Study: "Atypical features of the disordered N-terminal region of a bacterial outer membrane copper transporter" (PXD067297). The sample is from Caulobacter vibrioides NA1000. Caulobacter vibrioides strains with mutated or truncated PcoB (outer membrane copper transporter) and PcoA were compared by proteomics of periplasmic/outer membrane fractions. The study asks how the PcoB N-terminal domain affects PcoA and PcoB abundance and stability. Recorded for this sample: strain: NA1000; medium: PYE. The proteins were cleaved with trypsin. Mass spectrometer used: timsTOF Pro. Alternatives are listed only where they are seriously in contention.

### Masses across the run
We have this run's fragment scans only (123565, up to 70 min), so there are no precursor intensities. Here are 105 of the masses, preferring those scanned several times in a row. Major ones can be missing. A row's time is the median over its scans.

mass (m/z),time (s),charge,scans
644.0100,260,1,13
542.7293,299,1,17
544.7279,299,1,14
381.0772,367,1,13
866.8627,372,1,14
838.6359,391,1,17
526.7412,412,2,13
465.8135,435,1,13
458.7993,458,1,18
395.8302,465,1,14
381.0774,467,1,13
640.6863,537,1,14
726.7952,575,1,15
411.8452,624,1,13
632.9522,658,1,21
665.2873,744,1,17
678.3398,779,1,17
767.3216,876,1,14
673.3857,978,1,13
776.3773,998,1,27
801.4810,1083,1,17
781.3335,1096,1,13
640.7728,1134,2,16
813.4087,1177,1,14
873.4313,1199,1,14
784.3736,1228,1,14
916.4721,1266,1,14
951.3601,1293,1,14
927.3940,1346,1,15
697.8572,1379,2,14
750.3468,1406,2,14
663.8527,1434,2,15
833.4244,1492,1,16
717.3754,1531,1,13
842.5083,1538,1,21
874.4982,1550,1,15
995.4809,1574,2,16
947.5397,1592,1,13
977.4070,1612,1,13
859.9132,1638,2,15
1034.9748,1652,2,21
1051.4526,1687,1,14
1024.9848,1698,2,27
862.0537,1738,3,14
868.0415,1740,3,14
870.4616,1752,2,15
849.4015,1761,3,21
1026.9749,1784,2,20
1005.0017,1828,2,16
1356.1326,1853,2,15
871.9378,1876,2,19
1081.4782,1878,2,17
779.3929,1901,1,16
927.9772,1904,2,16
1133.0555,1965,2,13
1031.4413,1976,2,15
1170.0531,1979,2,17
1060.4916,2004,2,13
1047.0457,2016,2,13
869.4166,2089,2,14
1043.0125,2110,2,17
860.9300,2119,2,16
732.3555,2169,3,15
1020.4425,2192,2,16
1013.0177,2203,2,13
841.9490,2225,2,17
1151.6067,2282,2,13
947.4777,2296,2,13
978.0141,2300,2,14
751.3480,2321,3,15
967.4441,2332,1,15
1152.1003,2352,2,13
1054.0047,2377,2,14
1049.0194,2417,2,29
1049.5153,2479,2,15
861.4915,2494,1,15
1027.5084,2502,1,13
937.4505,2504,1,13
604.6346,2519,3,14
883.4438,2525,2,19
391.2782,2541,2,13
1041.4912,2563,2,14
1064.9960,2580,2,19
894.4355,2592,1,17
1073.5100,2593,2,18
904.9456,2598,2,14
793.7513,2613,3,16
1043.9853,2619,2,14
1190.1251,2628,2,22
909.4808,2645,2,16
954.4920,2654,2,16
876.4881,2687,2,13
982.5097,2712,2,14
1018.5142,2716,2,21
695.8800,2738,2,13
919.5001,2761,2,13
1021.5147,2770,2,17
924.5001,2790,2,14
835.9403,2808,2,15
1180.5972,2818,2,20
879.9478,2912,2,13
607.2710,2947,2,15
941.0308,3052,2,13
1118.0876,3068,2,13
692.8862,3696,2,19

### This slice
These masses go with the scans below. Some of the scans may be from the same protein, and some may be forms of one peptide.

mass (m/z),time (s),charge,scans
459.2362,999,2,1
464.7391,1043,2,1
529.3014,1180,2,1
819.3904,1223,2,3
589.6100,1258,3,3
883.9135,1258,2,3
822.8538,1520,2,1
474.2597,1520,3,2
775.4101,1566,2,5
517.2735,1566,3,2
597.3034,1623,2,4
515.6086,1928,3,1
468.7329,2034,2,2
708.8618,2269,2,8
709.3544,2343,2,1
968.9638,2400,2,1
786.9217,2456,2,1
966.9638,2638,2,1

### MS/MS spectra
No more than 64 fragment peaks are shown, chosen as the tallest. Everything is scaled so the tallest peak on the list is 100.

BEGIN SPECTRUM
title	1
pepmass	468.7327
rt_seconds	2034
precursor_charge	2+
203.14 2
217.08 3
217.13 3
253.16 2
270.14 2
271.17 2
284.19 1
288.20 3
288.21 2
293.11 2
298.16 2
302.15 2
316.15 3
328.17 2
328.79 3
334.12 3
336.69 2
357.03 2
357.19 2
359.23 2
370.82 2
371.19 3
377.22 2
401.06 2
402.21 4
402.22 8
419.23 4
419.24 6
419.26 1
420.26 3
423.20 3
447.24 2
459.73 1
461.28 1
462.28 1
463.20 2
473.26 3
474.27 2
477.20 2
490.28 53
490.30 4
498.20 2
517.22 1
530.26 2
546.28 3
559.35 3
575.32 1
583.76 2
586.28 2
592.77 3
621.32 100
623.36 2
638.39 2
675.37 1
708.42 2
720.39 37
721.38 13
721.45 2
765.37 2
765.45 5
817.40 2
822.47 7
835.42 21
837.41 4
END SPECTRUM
Proposed peptide: TDVMAMIR - 0.99
Source protein: FAD assembly factor SdhE (CCNA_01921, A0A0H3CAN3)
Peaks accounted for: 288.20 y2 +IR | 419.24 y3 +M | 490.28 y4 +A | 621.32 y5 +M | 720.39 y6 +V | 835.42 y7 +D | 217.08 b2 +TD | 316.15 b3 +V | 271.17 y2-NH3 | 402.22 y3-NH3 | 473.26 y4-NH3 | 817.40 y7-H2O | 459.73 prec-H2O++ | 334.12 MAM internal

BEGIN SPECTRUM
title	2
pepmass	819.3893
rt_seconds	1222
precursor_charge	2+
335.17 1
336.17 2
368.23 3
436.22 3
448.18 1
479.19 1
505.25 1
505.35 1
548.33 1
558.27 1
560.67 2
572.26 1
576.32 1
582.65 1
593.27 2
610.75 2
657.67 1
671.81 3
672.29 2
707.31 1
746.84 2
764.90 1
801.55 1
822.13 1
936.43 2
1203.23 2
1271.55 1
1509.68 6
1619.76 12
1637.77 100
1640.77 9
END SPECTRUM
Proposed peptide: KPAAHADFNYSTGMK - 0.90
Source protein: Cytochrome c2 (CCNA_03030, A0A0H3CC26)
Peaks accounted for: 335.17 y3 +GMK | 436.22 y4 +T | 1509.68 y14 | 368.23 b4 | 576.32 b6 +HA | 558.27 b10++ | 505.25 y5-H2O | 746.84 y14-NH3++ | 593.27 b11-NH3++ | 671.81 b13-H2O++ | 548.33 a6 | 1637.77 prec

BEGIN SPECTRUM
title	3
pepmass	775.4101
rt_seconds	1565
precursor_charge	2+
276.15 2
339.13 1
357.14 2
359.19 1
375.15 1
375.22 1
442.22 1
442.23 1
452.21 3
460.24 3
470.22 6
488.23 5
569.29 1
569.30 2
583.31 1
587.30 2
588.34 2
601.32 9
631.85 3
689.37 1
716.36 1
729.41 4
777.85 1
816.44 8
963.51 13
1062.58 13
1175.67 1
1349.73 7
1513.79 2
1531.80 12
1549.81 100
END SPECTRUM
Proposed peptide: EASSIVFSKPEVEK - 0.99
Source protein: Cytochrome c2 (CCNA_03030, A0A0H3CC26)
Peaks accounted for: 276.15 y2 +EK | 375.22 y3 +V | 601.32 y5 +PE | 729.41 y6 +K | 816.44 y7 +S | 963.51 y8 +F | 1062.58 y9 +V | 1175.67 y10 +I | 588.34 y10++ | 631.85 y11++ +S | 1349.73 y12 +S | 375.15 b4 | 488.23 b5 +I | 587.30 b6 +V | 583.31 y5-H2O | 357.14 b4-H2O | 470.22 b5-H2O | 569.29 b6-H2O | 716.36 b7-H2O | 460.24 a5 | 1549.81 prec | 359.19 ASSI internal | 442.23 SKPE internal

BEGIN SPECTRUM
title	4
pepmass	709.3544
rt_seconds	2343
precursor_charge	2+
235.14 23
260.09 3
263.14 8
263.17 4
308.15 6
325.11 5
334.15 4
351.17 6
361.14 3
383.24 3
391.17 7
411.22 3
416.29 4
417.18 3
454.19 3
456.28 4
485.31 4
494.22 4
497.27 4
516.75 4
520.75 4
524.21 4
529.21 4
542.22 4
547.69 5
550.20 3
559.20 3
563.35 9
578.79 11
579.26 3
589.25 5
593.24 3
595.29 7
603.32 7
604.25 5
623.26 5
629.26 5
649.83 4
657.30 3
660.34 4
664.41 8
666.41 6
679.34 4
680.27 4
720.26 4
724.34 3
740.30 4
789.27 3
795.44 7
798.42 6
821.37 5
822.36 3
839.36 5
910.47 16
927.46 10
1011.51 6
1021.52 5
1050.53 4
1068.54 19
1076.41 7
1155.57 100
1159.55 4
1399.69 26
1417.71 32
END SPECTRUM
Proposed peptide: YVSGTN[+0.9840]MTFVGLK - 0.99
Source protein: Cytochrome c2 (CCNA_03030, A0A0H3CC26)
Peaks accounted for: 416.29 y4 | 563.35 y5 +F | 664.41 y6 +T | 795.44 y7 +M | 910.47 y8 +N[+0.9840] | 1011.51 y9 +T | 1068.54 y10 +G | 1155.57 y11 +S | 263.14 b2 +YV | 623.26 b6 | 1050.53 y10-H2O | 235.14 a2 | 1417.71 prec

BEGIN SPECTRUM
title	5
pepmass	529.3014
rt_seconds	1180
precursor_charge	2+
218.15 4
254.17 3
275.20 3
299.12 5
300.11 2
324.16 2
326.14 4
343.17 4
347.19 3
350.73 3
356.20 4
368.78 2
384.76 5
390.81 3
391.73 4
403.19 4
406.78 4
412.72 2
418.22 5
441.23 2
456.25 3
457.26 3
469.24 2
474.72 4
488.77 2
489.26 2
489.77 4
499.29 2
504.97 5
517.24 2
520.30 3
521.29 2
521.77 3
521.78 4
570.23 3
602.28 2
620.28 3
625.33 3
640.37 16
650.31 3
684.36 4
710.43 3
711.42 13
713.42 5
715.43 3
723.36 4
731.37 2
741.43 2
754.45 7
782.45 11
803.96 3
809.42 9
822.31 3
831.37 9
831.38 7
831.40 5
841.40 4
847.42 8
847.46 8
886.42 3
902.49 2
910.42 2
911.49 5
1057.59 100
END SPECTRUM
Proposed peptide: RGEILAAAEK - 0.99
Source protein: TetR-family transcriptional regulator (CCNA_01248, A0A0H3C8Z6)
Peaks accounted for: 347.19 y3 +AEK | 489.26 y5 +AA | 715.43 y7 +IL | 343.17 b3 +RGE | 456.25 b4 +I | 640.37 b6 +LA | 711.42 b7 +A | 782.45 b8 +A | 391.73 b8++ | 911.49 b9 +E | 326.14 b3-NH3 | 754.45 a8 | 520.30 prec-H2O++ | 1057.59 prec

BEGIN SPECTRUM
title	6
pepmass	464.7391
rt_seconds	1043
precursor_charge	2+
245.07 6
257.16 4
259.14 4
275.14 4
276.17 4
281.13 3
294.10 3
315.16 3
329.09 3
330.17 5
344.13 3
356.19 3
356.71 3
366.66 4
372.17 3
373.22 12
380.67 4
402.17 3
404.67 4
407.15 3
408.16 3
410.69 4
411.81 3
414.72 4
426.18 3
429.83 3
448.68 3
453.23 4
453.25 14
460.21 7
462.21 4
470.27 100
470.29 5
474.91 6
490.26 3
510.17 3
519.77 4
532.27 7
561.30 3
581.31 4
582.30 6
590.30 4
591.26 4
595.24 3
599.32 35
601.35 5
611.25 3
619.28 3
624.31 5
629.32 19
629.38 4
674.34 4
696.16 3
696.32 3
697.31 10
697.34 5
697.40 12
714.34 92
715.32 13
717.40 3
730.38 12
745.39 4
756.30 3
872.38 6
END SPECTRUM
Proposed peptide: TLDEPPTR - 0.99
Source protein: NADH dehydrogenase (CCNA_01964, A0A0H3C8M7)
Peaks accounted for: 276.17 y2 +TR | 373.22 y3 +P | 470.27 y4 +P | 599.32 y5 +E | 714.34 y6 +D | 330.17 b3 +TLD | 259.14 y2-NH3 | 356.19 y3-NH3 | 453.25 y4-NH3 | 581.31 y5-H2O | 697.31 y6-NH3

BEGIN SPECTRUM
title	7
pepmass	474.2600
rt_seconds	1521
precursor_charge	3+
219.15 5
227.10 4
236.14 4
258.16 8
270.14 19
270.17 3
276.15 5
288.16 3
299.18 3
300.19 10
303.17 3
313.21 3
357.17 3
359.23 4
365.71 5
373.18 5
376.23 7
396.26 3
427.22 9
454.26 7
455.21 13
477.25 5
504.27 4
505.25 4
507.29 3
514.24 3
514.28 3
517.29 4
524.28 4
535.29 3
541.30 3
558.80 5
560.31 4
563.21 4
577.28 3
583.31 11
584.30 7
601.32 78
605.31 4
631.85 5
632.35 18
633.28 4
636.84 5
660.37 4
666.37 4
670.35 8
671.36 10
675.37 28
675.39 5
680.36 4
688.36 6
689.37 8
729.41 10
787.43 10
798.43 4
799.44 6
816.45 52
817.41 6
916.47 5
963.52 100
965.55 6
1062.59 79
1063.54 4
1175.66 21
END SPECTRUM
Against scan 3, the neutral mass is about 129.05 Da lighter. The peaks in common include scan 3's y2, y5, y6, y7, y8, y9, y10 and y11++.
Proposed peptide: ASSIVFSKPEVEK - 0.99
Source protein: Cytochrome c2 (CCNA_03030, A0A0H3CC26)
Peaks accounted for: 276.15 y2 +EK | 504.27 y4 +EV | 601.32 y5 +P | 729.41 y6 +K | 816.45 y7 +S | 963.52 y8 +F | 1062.59 y9 +V | 1175.66 y10 +I | 631.85 y11++ +S | 675.37 y12++ +S | 583.31 y5-H2O | 288.16 SSI internal | 300.19 SIV internal | 454.26 KPEV internal | 455.21 PEVE internal

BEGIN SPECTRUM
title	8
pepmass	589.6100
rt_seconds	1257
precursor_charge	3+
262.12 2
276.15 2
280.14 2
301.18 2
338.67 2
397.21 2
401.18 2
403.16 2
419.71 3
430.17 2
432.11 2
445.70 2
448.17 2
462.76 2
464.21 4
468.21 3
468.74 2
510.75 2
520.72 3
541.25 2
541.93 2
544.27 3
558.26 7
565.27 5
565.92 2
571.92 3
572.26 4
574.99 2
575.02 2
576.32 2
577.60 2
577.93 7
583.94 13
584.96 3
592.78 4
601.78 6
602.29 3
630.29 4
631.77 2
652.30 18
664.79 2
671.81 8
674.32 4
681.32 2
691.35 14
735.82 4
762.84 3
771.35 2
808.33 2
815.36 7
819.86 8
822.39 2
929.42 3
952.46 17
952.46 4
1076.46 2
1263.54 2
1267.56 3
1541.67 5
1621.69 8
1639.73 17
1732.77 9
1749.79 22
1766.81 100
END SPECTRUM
Relative to scan 2, this peptide measures about 129.04 Da heavier. The peaks in common include that scan's b6 and b10++. Moved by the same mass: that scan's y3 to 464.21 (y4 here), y4 to 565.27 (y5 here).
Proposed peptide: KPAAHADFNYSTGMKE - 0.99
Source protein: Cytochrome c2 (CCNA_03030, A0A0H3CC26)
Peaks accounted for: 276.15 y2 +KE | 464.21 y4 +GM | 565.27 y5 +T | 652.30 y6 +S | 815.36 y7 +Y | 929.42 y8 +N | 1076.46 y9 +F | 631.77 y11++ +AD | 735.82 y13++ +AH | 1541.67 y14 +A | 771.35 y14++ | 819.86 y15++ +P | 576.32 b6 | 691.35 b7 +D | 419.71 b8++ +F | 952.46 b9 +N | 558.26 b10++ +Y | 601.78 b11++ +S | 1621.69 y15-NH3 | 674.32 b7-NH3 | 592.78 b11-H2O++ | 671.81 b13-H2O++ | 583.94 prec-NH3+++ | 1766.81 prec

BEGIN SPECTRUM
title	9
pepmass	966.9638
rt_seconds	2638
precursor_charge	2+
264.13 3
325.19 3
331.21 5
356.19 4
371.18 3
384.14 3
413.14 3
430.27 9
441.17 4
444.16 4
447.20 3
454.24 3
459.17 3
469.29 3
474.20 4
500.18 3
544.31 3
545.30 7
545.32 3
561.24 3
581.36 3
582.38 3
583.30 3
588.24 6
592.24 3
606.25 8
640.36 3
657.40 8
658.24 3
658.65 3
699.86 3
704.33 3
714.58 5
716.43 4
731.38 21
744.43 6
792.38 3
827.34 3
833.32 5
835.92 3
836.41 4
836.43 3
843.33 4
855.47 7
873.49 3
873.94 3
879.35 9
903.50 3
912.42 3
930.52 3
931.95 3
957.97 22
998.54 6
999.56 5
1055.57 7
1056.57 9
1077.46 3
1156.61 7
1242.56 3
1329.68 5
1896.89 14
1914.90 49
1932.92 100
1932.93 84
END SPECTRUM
Proposed peptide: FDASNANGTGPGLWDVVGR - 0.99
Source protein: Cytochrome c2 (CCNA_03030, A0A0H3CC26)
Peaks accounted for: 331.21 y3 +VGR | 430.27 y4 +V | 545.30 y5 +D | 731.38 y6 +W | 998.54 y9 +PGL | 1055.57 y10 +G | 1156.61 y11 +T | 699.86 y14++ +ANG | 835.92 y17++ +ASN | 606.25 b6 | 588.24 b6-H2O | 957.97 prec-H2O++ | 1932.92 prec | 1056.57 y10 M+1

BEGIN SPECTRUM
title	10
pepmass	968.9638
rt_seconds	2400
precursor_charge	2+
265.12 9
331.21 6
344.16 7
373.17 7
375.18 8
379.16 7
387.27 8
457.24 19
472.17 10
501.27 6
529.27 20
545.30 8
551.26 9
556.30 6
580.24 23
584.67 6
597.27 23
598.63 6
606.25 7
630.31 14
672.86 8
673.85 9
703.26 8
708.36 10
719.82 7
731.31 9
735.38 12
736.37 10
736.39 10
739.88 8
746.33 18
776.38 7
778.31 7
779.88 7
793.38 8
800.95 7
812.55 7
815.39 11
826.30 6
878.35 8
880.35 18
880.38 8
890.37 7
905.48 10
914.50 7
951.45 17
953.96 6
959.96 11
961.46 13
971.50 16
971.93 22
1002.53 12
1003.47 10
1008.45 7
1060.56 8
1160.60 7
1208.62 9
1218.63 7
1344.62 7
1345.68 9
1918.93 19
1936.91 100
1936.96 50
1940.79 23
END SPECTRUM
Proposed peptide: FDASNANGTGPGLW[+3.9949]DVVGR - 0.40 / something else - 0.60
Source protein: Cytochrome c2 (CCNA_03030, A0A0H3CC26), if the peptide is right
Peaks accounted for: 331.21 y3 +VGR | 545.30 y5 +DV | 735.38 y6 +W[+3.9949] | 905.48 y8 +GL | 1002.53 y9 +P | 1160.60 y11 +TG | 606.25 b6 | 878.35 b9 +NGT | 793.38 y16-H2O++ | 703.26 b7-NH3 | 1936.91 prec

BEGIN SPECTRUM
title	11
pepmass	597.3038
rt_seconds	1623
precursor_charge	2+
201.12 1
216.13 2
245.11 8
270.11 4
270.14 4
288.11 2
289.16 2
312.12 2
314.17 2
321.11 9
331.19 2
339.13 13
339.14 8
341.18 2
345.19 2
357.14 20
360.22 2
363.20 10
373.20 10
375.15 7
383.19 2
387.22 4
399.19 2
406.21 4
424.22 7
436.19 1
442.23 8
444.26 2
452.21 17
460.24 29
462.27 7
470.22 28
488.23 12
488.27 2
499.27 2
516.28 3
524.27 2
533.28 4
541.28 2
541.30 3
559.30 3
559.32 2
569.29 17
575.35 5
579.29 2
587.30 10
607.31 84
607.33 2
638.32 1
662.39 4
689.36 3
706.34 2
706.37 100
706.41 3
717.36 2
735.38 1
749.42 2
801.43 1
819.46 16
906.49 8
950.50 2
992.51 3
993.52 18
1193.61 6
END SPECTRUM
Compared with scan 3, the neutral mass is about 356.21 Da lighter. Shared peaks include that scan's b4, b5 and b6. Shifted by that mass: scan 3's y5 to 245.11 (y2 here), y6 to 373.20 (y3 here), y7 to 460.24 (y4 here), y8 to 607.31 (y5 here), y9 to 706.37 (y6 here).
Proposed peptide: EASSIVFSKPE - 0.99
Source protein: Cytochrome c2 (CCNA_03030, A0A0H3CC26)
Peaks accounted for: 245.11 y2 +PE | 373.20 y3 +K | 460.24 y4 +S | 607.31 y5 +F | 706.37 y6 +V | 819.46 y7 +I | 906.49 y8 +S | 993.52 y9 +S | 288.11 b3 +EAS | 375.15 b4 +S | 488.23 b5 +I | 587.30 b6 +V | 442.23 y4-H2O | 689.36 y6-NH3 | 488.27 y9-H2O++ | 524.27 y10-NH3++ | 270.11 b3-H2O | 357.14 b4-H2O | 470.22 b5-H2O | 569.29 b6-H2O | 559.30 a6 | 201.12 SI internal | 216.13 SK internal | 345.19 FSK-H2O internal | 360.22 IVF internal | 363.20 FSK internal | 387.22 SSIV internal | 462.27 VFSK internal

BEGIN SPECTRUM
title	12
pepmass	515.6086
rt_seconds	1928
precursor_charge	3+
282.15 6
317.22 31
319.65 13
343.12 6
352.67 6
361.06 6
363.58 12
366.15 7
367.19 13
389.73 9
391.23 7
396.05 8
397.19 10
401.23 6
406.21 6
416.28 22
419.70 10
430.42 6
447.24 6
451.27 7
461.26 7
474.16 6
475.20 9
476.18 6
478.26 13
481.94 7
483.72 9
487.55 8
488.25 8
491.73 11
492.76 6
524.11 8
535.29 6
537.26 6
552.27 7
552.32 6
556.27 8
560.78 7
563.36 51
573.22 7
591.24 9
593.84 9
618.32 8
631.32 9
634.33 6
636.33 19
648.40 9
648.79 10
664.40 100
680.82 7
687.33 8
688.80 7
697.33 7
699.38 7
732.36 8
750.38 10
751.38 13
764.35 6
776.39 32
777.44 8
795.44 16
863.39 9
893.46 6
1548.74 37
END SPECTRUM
Compared with scan 4, this peptide measures about 127.11 Da heavier. The peaks in common include that scan's y4, y5, y6 and y7. Shifted by that mass: that scan's b6 to 750.38 (b7 here).
Proposed peptide: KYVSGTNMTFVGLK - 0.99
Source protein: Cytochrome c2 (CCNA_03030, A0A0H3CC26)
Peaks accounted for: 317.22 y3 +GLK | 416.28 y4 +V | 563.36 y5 +F | 664.40 y6 +T | 795.44 y7 +M | 391.23 b3 +KYV | 478.26 b4 +S | 535.29 b5 +G | 636.33 b6 +T | 750.38 b7 +N | 491.73 b9++ +MT | 777.44 y7-H2O | 618.32 b6-H2O | 732.36 b7-H2O | 863.39 b8-H2O | 556.27 b10-H2O++

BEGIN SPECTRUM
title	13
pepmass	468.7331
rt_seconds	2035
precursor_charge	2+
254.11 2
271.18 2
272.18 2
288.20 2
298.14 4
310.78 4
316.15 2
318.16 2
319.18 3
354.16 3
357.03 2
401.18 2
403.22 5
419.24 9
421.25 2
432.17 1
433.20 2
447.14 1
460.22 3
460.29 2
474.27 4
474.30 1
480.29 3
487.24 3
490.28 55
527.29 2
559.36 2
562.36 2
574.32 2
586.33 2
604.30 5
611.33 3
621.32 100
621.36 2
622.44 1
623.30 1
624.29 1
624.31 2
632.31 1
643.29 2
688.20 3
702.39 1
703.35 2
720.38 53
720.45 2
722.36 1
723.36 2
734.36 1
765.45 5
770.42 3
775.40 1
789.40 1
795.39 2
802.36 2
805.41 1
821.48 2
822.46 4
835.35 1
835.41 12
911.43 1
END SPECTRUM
Same precursor as scan 1 and at about the same time. Recurring here: that scan's b3, y2, y3, y4, y5, y6 and y7.
Proposed peptide: TDVMAMIR - 0.99
Source protein: FAD assembly factor SdhE (CCNA_01921, A0A0H3CAN3)
Peaks accounted for: 288.20 y2 +IR | 419.24 y3 +M | 490.28 y4 +A | 621.32 y5 +M | 720.38 y6 +V | 835.41 y7 +D | 316.15 b3 +TDV | 271.18 y2-NH3 | 604.30 y5-NH3 | 703.35 y6-NH3 | 298.14 b3-H2O | 460.22 prec-NH3++

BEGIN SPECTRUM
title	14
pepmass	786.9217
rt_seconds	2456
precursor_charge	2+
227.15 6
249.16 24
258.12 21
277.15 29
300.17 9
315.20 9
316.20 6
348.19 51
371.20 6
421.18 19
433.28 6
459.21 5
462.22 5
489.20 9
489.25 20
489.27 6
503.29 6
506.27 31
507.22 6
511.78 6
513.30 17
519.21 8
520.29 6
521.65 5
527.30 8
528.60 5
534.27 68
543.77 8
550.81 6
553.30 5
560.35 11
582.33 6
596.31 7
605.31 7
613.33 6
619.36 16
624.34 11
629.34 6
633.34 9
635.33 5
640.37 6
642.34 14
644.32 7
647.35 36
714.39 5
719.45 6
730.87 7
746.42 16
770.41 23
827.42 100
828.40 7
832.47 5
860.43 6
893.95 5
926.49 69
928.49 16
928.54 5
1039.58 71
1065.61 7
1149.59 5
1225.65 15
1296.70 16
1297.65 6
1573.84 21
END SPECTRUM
Proposed peptide: IYAWIVGQEPTPAK - 0.99
Source protein: FAD assembly factor SdhE (CCNA_01921, A0A0H3CAN3)
Peaks accounted for: 315.20 y3 +PAK | 513.30 y5 +PT | 642.34 y6 +E | 770.41 y7 +Q | 827.42 y8 +G | 926.49 y9 +V | 1039.58 y10 +I | 520.29 y10++ | 1225.65 y11 +W | 613.33 y11++ | 1296.70 y12 +A | 277.15 b2 +IY | 348.19 b3 +A | 534.27 b4 +W | 647.35 b5 +I | 746.42 b6 +V | 624.34 y6-H2O | 511.78 y10-NH3++ | 629.34 b5-H2O | 249.16 a2 | 506.27 a4 | 619.36 a5 | 258.12 AW internal

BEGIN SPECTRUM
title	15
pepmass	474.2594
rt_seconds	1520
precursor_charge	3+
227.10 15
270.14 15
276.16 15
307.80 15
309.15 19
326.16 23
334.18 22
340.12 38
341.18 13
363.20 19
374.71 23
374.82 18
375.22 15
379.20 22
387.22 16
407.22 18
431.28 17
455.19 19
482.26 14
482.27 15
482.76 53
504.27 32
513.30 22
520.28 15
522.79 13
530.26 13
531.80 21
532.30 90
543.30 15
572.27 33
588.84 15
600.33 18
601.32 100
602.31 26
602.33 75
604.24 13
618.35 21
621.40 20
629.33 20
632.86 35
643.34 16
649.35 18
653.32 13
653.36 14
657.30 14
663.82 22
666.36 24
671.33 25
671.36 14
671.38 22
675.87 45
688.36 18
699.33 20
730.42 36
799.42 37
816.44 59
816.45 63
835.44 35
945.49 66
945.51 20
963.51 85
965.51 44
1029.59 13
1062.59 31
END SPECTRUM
Same precursor as scan 7 and at about the same time. The peaks in common include scan 7's y2, y4, y5, y7, y8 and y9.
Proposed peptide: ASSIVFSKPEVEK - 0.99
Source protein: Cytochrome c2 (CCNA_03030, A0A0H3CC26)
Peaks accounted for: 276.16 y2 +EK | 504.27 y4 +EV | 601.32 y5 +P | 816.45 y7 +SK | 963.51 y8 +F | 482.26 y8++ | 1062.59 y9 +V | 531.80 y9++ | 799.42 y7-NH3 | 945.51 y8-H2O | 522.79 y9-H2O++ | 666.36 y12-H2O++ | 341.18 b4-H2O | 629.33 b12-NH3++ | 334.18 VFS internal

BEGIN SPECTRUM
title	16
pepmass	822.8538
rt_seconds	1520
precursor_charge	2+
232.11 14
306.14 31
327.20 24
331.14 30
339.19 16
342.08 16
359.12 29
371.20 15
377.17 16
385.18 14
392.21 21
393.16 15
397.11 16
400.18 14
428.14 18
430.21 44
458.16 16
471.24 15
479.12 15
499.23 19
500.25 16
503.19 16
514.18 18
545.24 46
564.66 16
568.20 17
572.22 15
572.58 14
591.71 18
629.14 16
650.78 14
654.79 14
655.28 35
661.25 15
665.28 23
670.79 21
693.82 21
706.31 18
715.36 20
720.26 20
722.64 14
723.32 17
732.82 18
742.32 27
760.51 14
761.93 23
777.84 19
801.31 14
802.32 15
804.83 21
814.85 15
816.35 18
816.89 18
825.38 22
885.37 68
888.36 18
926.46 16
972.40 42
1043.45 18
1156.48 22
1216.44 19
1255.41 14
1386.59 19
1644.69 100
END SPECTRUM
Proposed peptide: VC[+57.0215]AVDGASGYC[+57.0215]LGC[+57.0215]R - 0.99
Source protein: DUF1289 domain-containing protein (CCNA_01366, A0A0H3C6C6)
Peaks accounted for: 665.28 y5 | 885.37 y7 +GY | 972.40 y8 +S | 1043.45 y9 +A | 331.14 b3 +VC[+57.0215]A | 430.21 b4 +V | 545.24 b5 +D | 655.28 b7-H2O | 742.32 b8-H2O | 232.11 a2 | 1644.69 prec

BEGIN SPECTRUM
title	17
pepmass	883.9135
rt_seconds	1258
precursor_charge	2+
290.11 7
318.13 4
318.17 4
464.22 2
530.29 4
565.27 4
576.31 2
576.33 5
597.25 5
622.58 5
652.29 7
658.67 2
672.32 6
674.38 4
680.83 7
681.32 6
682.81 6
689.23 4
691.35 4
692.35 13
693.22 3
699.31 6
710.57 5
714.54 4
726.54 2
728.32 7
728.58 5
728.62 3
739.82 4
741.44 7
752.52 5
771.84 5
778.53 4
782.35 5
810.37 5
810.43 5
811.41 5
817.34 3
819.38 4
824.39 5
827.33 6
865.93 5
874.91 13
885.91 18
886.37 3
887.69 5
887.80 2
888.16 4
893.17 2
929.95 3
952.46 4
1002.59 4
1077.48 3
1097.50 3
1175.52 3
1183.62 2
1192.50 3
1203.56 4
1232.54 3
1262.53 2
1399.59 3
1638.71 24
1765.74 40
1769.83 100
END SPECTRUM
Same neutral mass as scan 8, in a different charge state and at about the same time. Shared peaks include that scan's b6, b7, b9, y4, y5 and y6.
Proposed peptide: KPAAHADFNYSTGMKE - 0.99
Source protein: Cytochrome c2 (CCNA_03030, A0A0H3CC26)
Peaks accounted for: 464.22 y4 | 565.27 y5 +T | 652.29 y6 +S | 1262.53 y11 | 1399.59 y12 +H | 1638.71 y15 +PAA | 576.33 b6 | 691.35 b7 +D | 952.46 b9 +FN | 680.83 b13++ | 810.37 b15++ +MK | 1097.50 b10-H2O | 672.32 b13-NH3++ | 874.91 prec-H2O++

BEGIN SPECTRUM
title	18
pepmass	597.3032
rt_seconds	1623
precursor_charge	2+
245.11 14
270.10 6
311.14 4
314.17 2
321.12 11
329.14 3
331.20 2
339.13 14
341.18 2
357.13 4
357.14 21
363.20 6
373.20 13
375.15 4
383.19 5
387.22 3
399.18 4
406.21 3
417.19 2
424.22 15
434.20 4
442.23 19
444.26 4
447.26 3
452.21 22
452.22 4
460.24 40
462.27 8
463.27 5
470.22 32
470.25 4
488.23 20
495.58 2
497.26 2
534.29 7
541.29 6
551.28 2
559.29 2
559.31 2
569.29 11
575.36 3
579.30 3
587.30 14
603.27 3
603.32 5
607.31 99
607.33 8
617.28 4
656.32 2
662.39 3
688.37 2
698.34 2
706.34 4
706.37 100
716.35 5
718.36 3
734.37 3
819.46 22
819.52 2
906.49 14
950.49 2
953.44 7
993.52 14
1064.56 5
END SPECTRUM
The same precursor as scan 11 and at about the same time. Shared peaks include that scan's y2, y3, y4, y5, y6, y7, y8 and y9.
Proposed peptide: EASSIVFSKPE - 0.99
Source protein: Cytochrome c2 (CCNA_03030, A0A0H3CC26)
Peaks accounted for: 245.11 y2 +PE | 373.20 y3 +K | 460.24 y4 +S | 607.31 y5 +F | 706.37 y6 +V | 819.46 y7 +I | 906.49 y8 +S | 993.52 y9 +S | 497.26 y9++ | 1064.56 y10 +A | 375.15 b4 | 488.23 b5 +I | 587.30 b6 +V | 734.37 b7 +F | 442.23 y4-H2O | 688.37 y6-H2O | 270.10 b3-H2O | 357.14 b4-H2O | 470.22 b5-H2O | 569.29 b6-H2O | 716.35 b7-H2O | 363.20 FSK internal | 447.26 SIVF internal

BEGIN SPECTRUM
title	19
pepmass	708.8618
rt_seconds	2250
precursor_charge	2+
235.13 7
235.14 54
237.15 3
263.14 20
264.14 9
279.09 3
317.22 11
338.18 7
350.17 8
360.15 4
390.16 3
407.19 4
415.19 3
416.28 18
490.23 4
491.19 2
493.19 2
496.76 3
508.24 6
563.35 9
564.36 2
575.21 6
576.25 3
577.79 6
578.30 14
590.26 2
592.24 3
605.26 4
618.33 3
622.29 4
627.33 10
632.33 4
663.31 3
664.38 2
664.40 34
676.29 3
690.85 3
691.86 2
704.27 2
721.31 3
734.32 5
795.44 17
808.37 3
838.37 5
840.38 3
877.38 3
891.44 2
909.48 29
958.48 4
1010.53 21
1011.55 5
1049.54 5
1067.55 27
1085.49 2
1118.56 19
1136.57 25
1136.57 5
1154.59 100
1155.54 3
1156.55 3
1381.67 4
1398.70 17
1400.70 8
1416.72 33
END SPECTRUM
Relative to scan 4, the neutral mass is about 0.99 Da lighter. Shared peaks include scan 4's b2, y4, y5, y6 and y7. Moved by the same mass: scan 4's b6 to 622.29, y8 to 909.48, y9 to 1010.53, y10 to 1067.55, y11 to 1154.59.
Proposed peptide: YVSGTNMTFVGLK - 0.99
Source protein: Cytochrome c2 (CCNA_03030, A0A0H3CC26)
Peaks accounted for: 317.22 y3 +GLK | 416.28 y4 +V | 563.35 y5 +F | 664.40 y6 +T | 795.44 y7 +M | 909.48 y8 +N | 1010.53 y9 +T | 1067.55 y10 +G | 1154.59 y11 +S | 577.79 y11++ | 627.33 y12++ +V | 263.14 b2 +YV | 350.17 b3 +S | 407.19 b4 +G | 508.24 b5 +T | 622.29 b6 +N | 496.76 y9-H2O++ | 1049.54 y10-H2O | 1136.57 y11-H2O | 618.33 y12-H2O++ | 490.23 b5-H2O | 605.26 b6-NH3 | 235.14 a2 | 360.15 SGTN internal

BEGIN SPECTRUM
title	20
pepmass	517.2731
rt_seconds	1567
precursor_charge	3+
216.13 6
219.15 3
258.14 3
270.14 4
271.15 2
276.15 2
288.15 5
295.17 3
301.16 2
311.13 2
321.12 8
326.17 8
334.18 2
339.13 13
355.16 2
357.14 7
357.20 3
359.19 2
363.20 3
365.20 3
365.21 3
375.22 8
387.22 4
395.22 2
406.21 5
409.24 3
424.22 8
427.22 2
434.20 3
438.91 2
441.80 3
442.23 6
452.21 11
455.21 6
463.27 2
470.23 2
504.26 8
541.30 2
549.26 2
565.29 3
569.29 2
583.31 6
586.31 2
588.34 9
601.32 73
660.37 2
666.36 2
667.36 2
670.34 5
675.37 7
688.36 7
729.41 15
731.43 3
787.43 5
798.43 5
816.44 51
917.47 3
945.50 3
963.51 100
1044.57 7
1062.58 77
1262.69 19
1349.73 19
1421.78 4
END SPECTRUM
Same neutral mass as scan 3, at another charge and at about the same time. Shared peaks include that scan's y3, y5, y6, y7, y8, y9, y10++ and y12.
Proposed peptide: EASSIVFSKPEVEK - 0.99
Source protein: Cytochrome c2 (CCNA_03030, A0A0H3CC26)
Peaks accounted for: 375.22 y3 +VEK | 504.26 y4 +E | 601.32 y5 +P | 301.16 y5++ | 729.41 y6 +K | 365.21 y6++ | 816.44 y7 +S | 963.51 y8 +F | 1062.58 y9 +V | 588.34 y10++ +I | 1262.69 y11 +S | 1349.73 y12 +S | 675.37 y12++ | 258.14 y2-H2O | 583.31 y5-H2O | 798.43 y7-H2O | 945.50 y8-H2O | 1044.57 y9-H2O | 666.36 y12-H2O++ | 357.14 b4-H2O | 470.23 b5-H2O | 569.29 b6-H2O | 216.13 SK internal | 334.18 VFS internal | 442.23 SKPE internal | 455.21 PEVE internal

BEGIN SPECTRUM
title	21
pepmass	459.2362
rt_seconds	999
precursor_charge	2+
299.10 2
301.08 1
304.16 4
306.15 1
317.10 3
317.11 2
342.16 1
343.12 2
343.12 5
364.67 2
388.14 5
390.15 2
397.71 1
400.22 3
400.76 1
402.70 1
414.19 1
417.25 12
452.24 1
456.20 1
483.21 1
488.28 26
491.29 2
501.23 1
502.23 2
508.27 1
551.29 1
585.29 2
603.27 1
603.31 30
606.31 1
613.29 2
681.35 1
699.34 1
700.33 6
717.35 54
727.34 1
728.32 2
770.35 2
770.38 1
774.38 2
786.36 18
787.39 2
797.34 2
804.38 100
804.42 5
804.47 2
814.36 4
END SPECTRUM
Proposed peptide: ISNDAIER - 0.99
Source protein: TetR-family transcriptional regulator (CCNA_01248, A0A0H3C8Z6)
Peaks accounted for: 304.16 y2 +ER | 417.25 y3 +I | 488.28 y4 +A | 603.31 y5 +D | 717.35 y6 +N | 804.38 y7 +S | 402.70 y7++ | 501.23 b5 | 400.22 y3-NH3 | 585.29 y5-H2O | 699.34 y6-H2O | 700.33 y6-NH3 | 483.21 b5-H2O | 388.14 SNDA internal

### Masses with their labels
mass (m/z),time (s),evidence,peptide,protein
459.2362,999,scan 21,ISNDAIER,TetR-family transcriptional regulator (A0A0H3C8Z6)
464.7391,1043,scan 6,TLDEPPTR,NADH dehydrogenase (A0A0H3C8M7)
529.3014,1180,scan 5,RGEILAAAEK,TetR-family transcriptional regulator (A0A0H3C8Z6)
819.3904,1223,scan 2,KPAAHADFNYSTGMK,Cytochrome c2 (A0A0H3CC26)
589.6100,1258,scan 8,KPAAHADFNYSTGMKE,Cytochrome c2 (A0A0H3CC26)
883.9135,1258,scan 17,KPAAHADFNYSTGMKE,Cytochrome c2 (A0A0H3CC26)
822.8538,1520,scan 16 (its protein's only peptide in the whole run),VC[+57.0215]AVDGASGYC[+57.0215]LGC[+57.0215]R,DUF1289 domain-containing protein (A0A0H3C6C6) (rests on one peptide)
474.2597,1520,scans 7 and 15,ASSIVFSKPEVEK,Cytochrome c2 (A0A0H3CC26)
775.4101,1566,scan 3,EASSIVFSKPEVEK,Cytochrome c2 (A0A0H3CC26)
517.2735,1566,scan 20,EASSIVFSKPEVEK,Cytochrome c2 (A0A0H3CC26)
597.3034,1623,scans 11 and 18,EASSIVFSKPE,Cytochrome c2 (A0A0H3CC26)
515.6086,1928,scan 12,KYVSGTNMTFVGLK,Cytochrome c2 (A0A0H3CC26)
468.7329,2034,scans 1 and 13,TDVMAMIR,FAD assembly factor SdhE (A0A0H3CAN3)
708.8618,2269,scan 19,YVSGTNMTFVGLK,Cytochrome c2 (A0A0H3CC26)
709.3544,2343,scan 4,YVSGTN[+0.9840]MTFVGLK,Cytochrome c2 (A0A0H3CC26)
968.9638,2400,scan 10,FDASNANGTGPGLW[+3.9949]DVVGR (only a guess),"Cytochrome c2 (A0A0H3CC26), if the peptide is right"
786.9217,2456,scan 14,IYAWIVGQEPTPAK,FAD assembly factor SdhE (A0A0H3CAN3)
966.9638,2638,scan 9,FDASNANGTGPGLWDVVGR,Cytochrome c2 (A0A0H3CC26)

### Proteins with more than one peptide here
- Scans 1, 13 and 14: 2 peptides of FAD assembly factor SdhE (CCNA_01921, A0A0H3CAN3). These scans cover residues 58-71 and 74-81 of its 97 residues.
- Scans 2, 3, 4, 7, 8, 9, 11, 12, 15, 17, 18, 19 and 20: 8 peptides of Cytochrome c2 (CCNA_03030, A0A0H3CC26). These scans cover residues 25-38, 87-121 and 143-156 of its 228 residues. Scan 10 may belong here too.
- Scans 5 and 21: 2 peptides of TetR-family transcriptional regulator (CCNA_01248, A0A0H3C8Z6). These scans cover residues 23-32 and 72-79 of its 211 residues.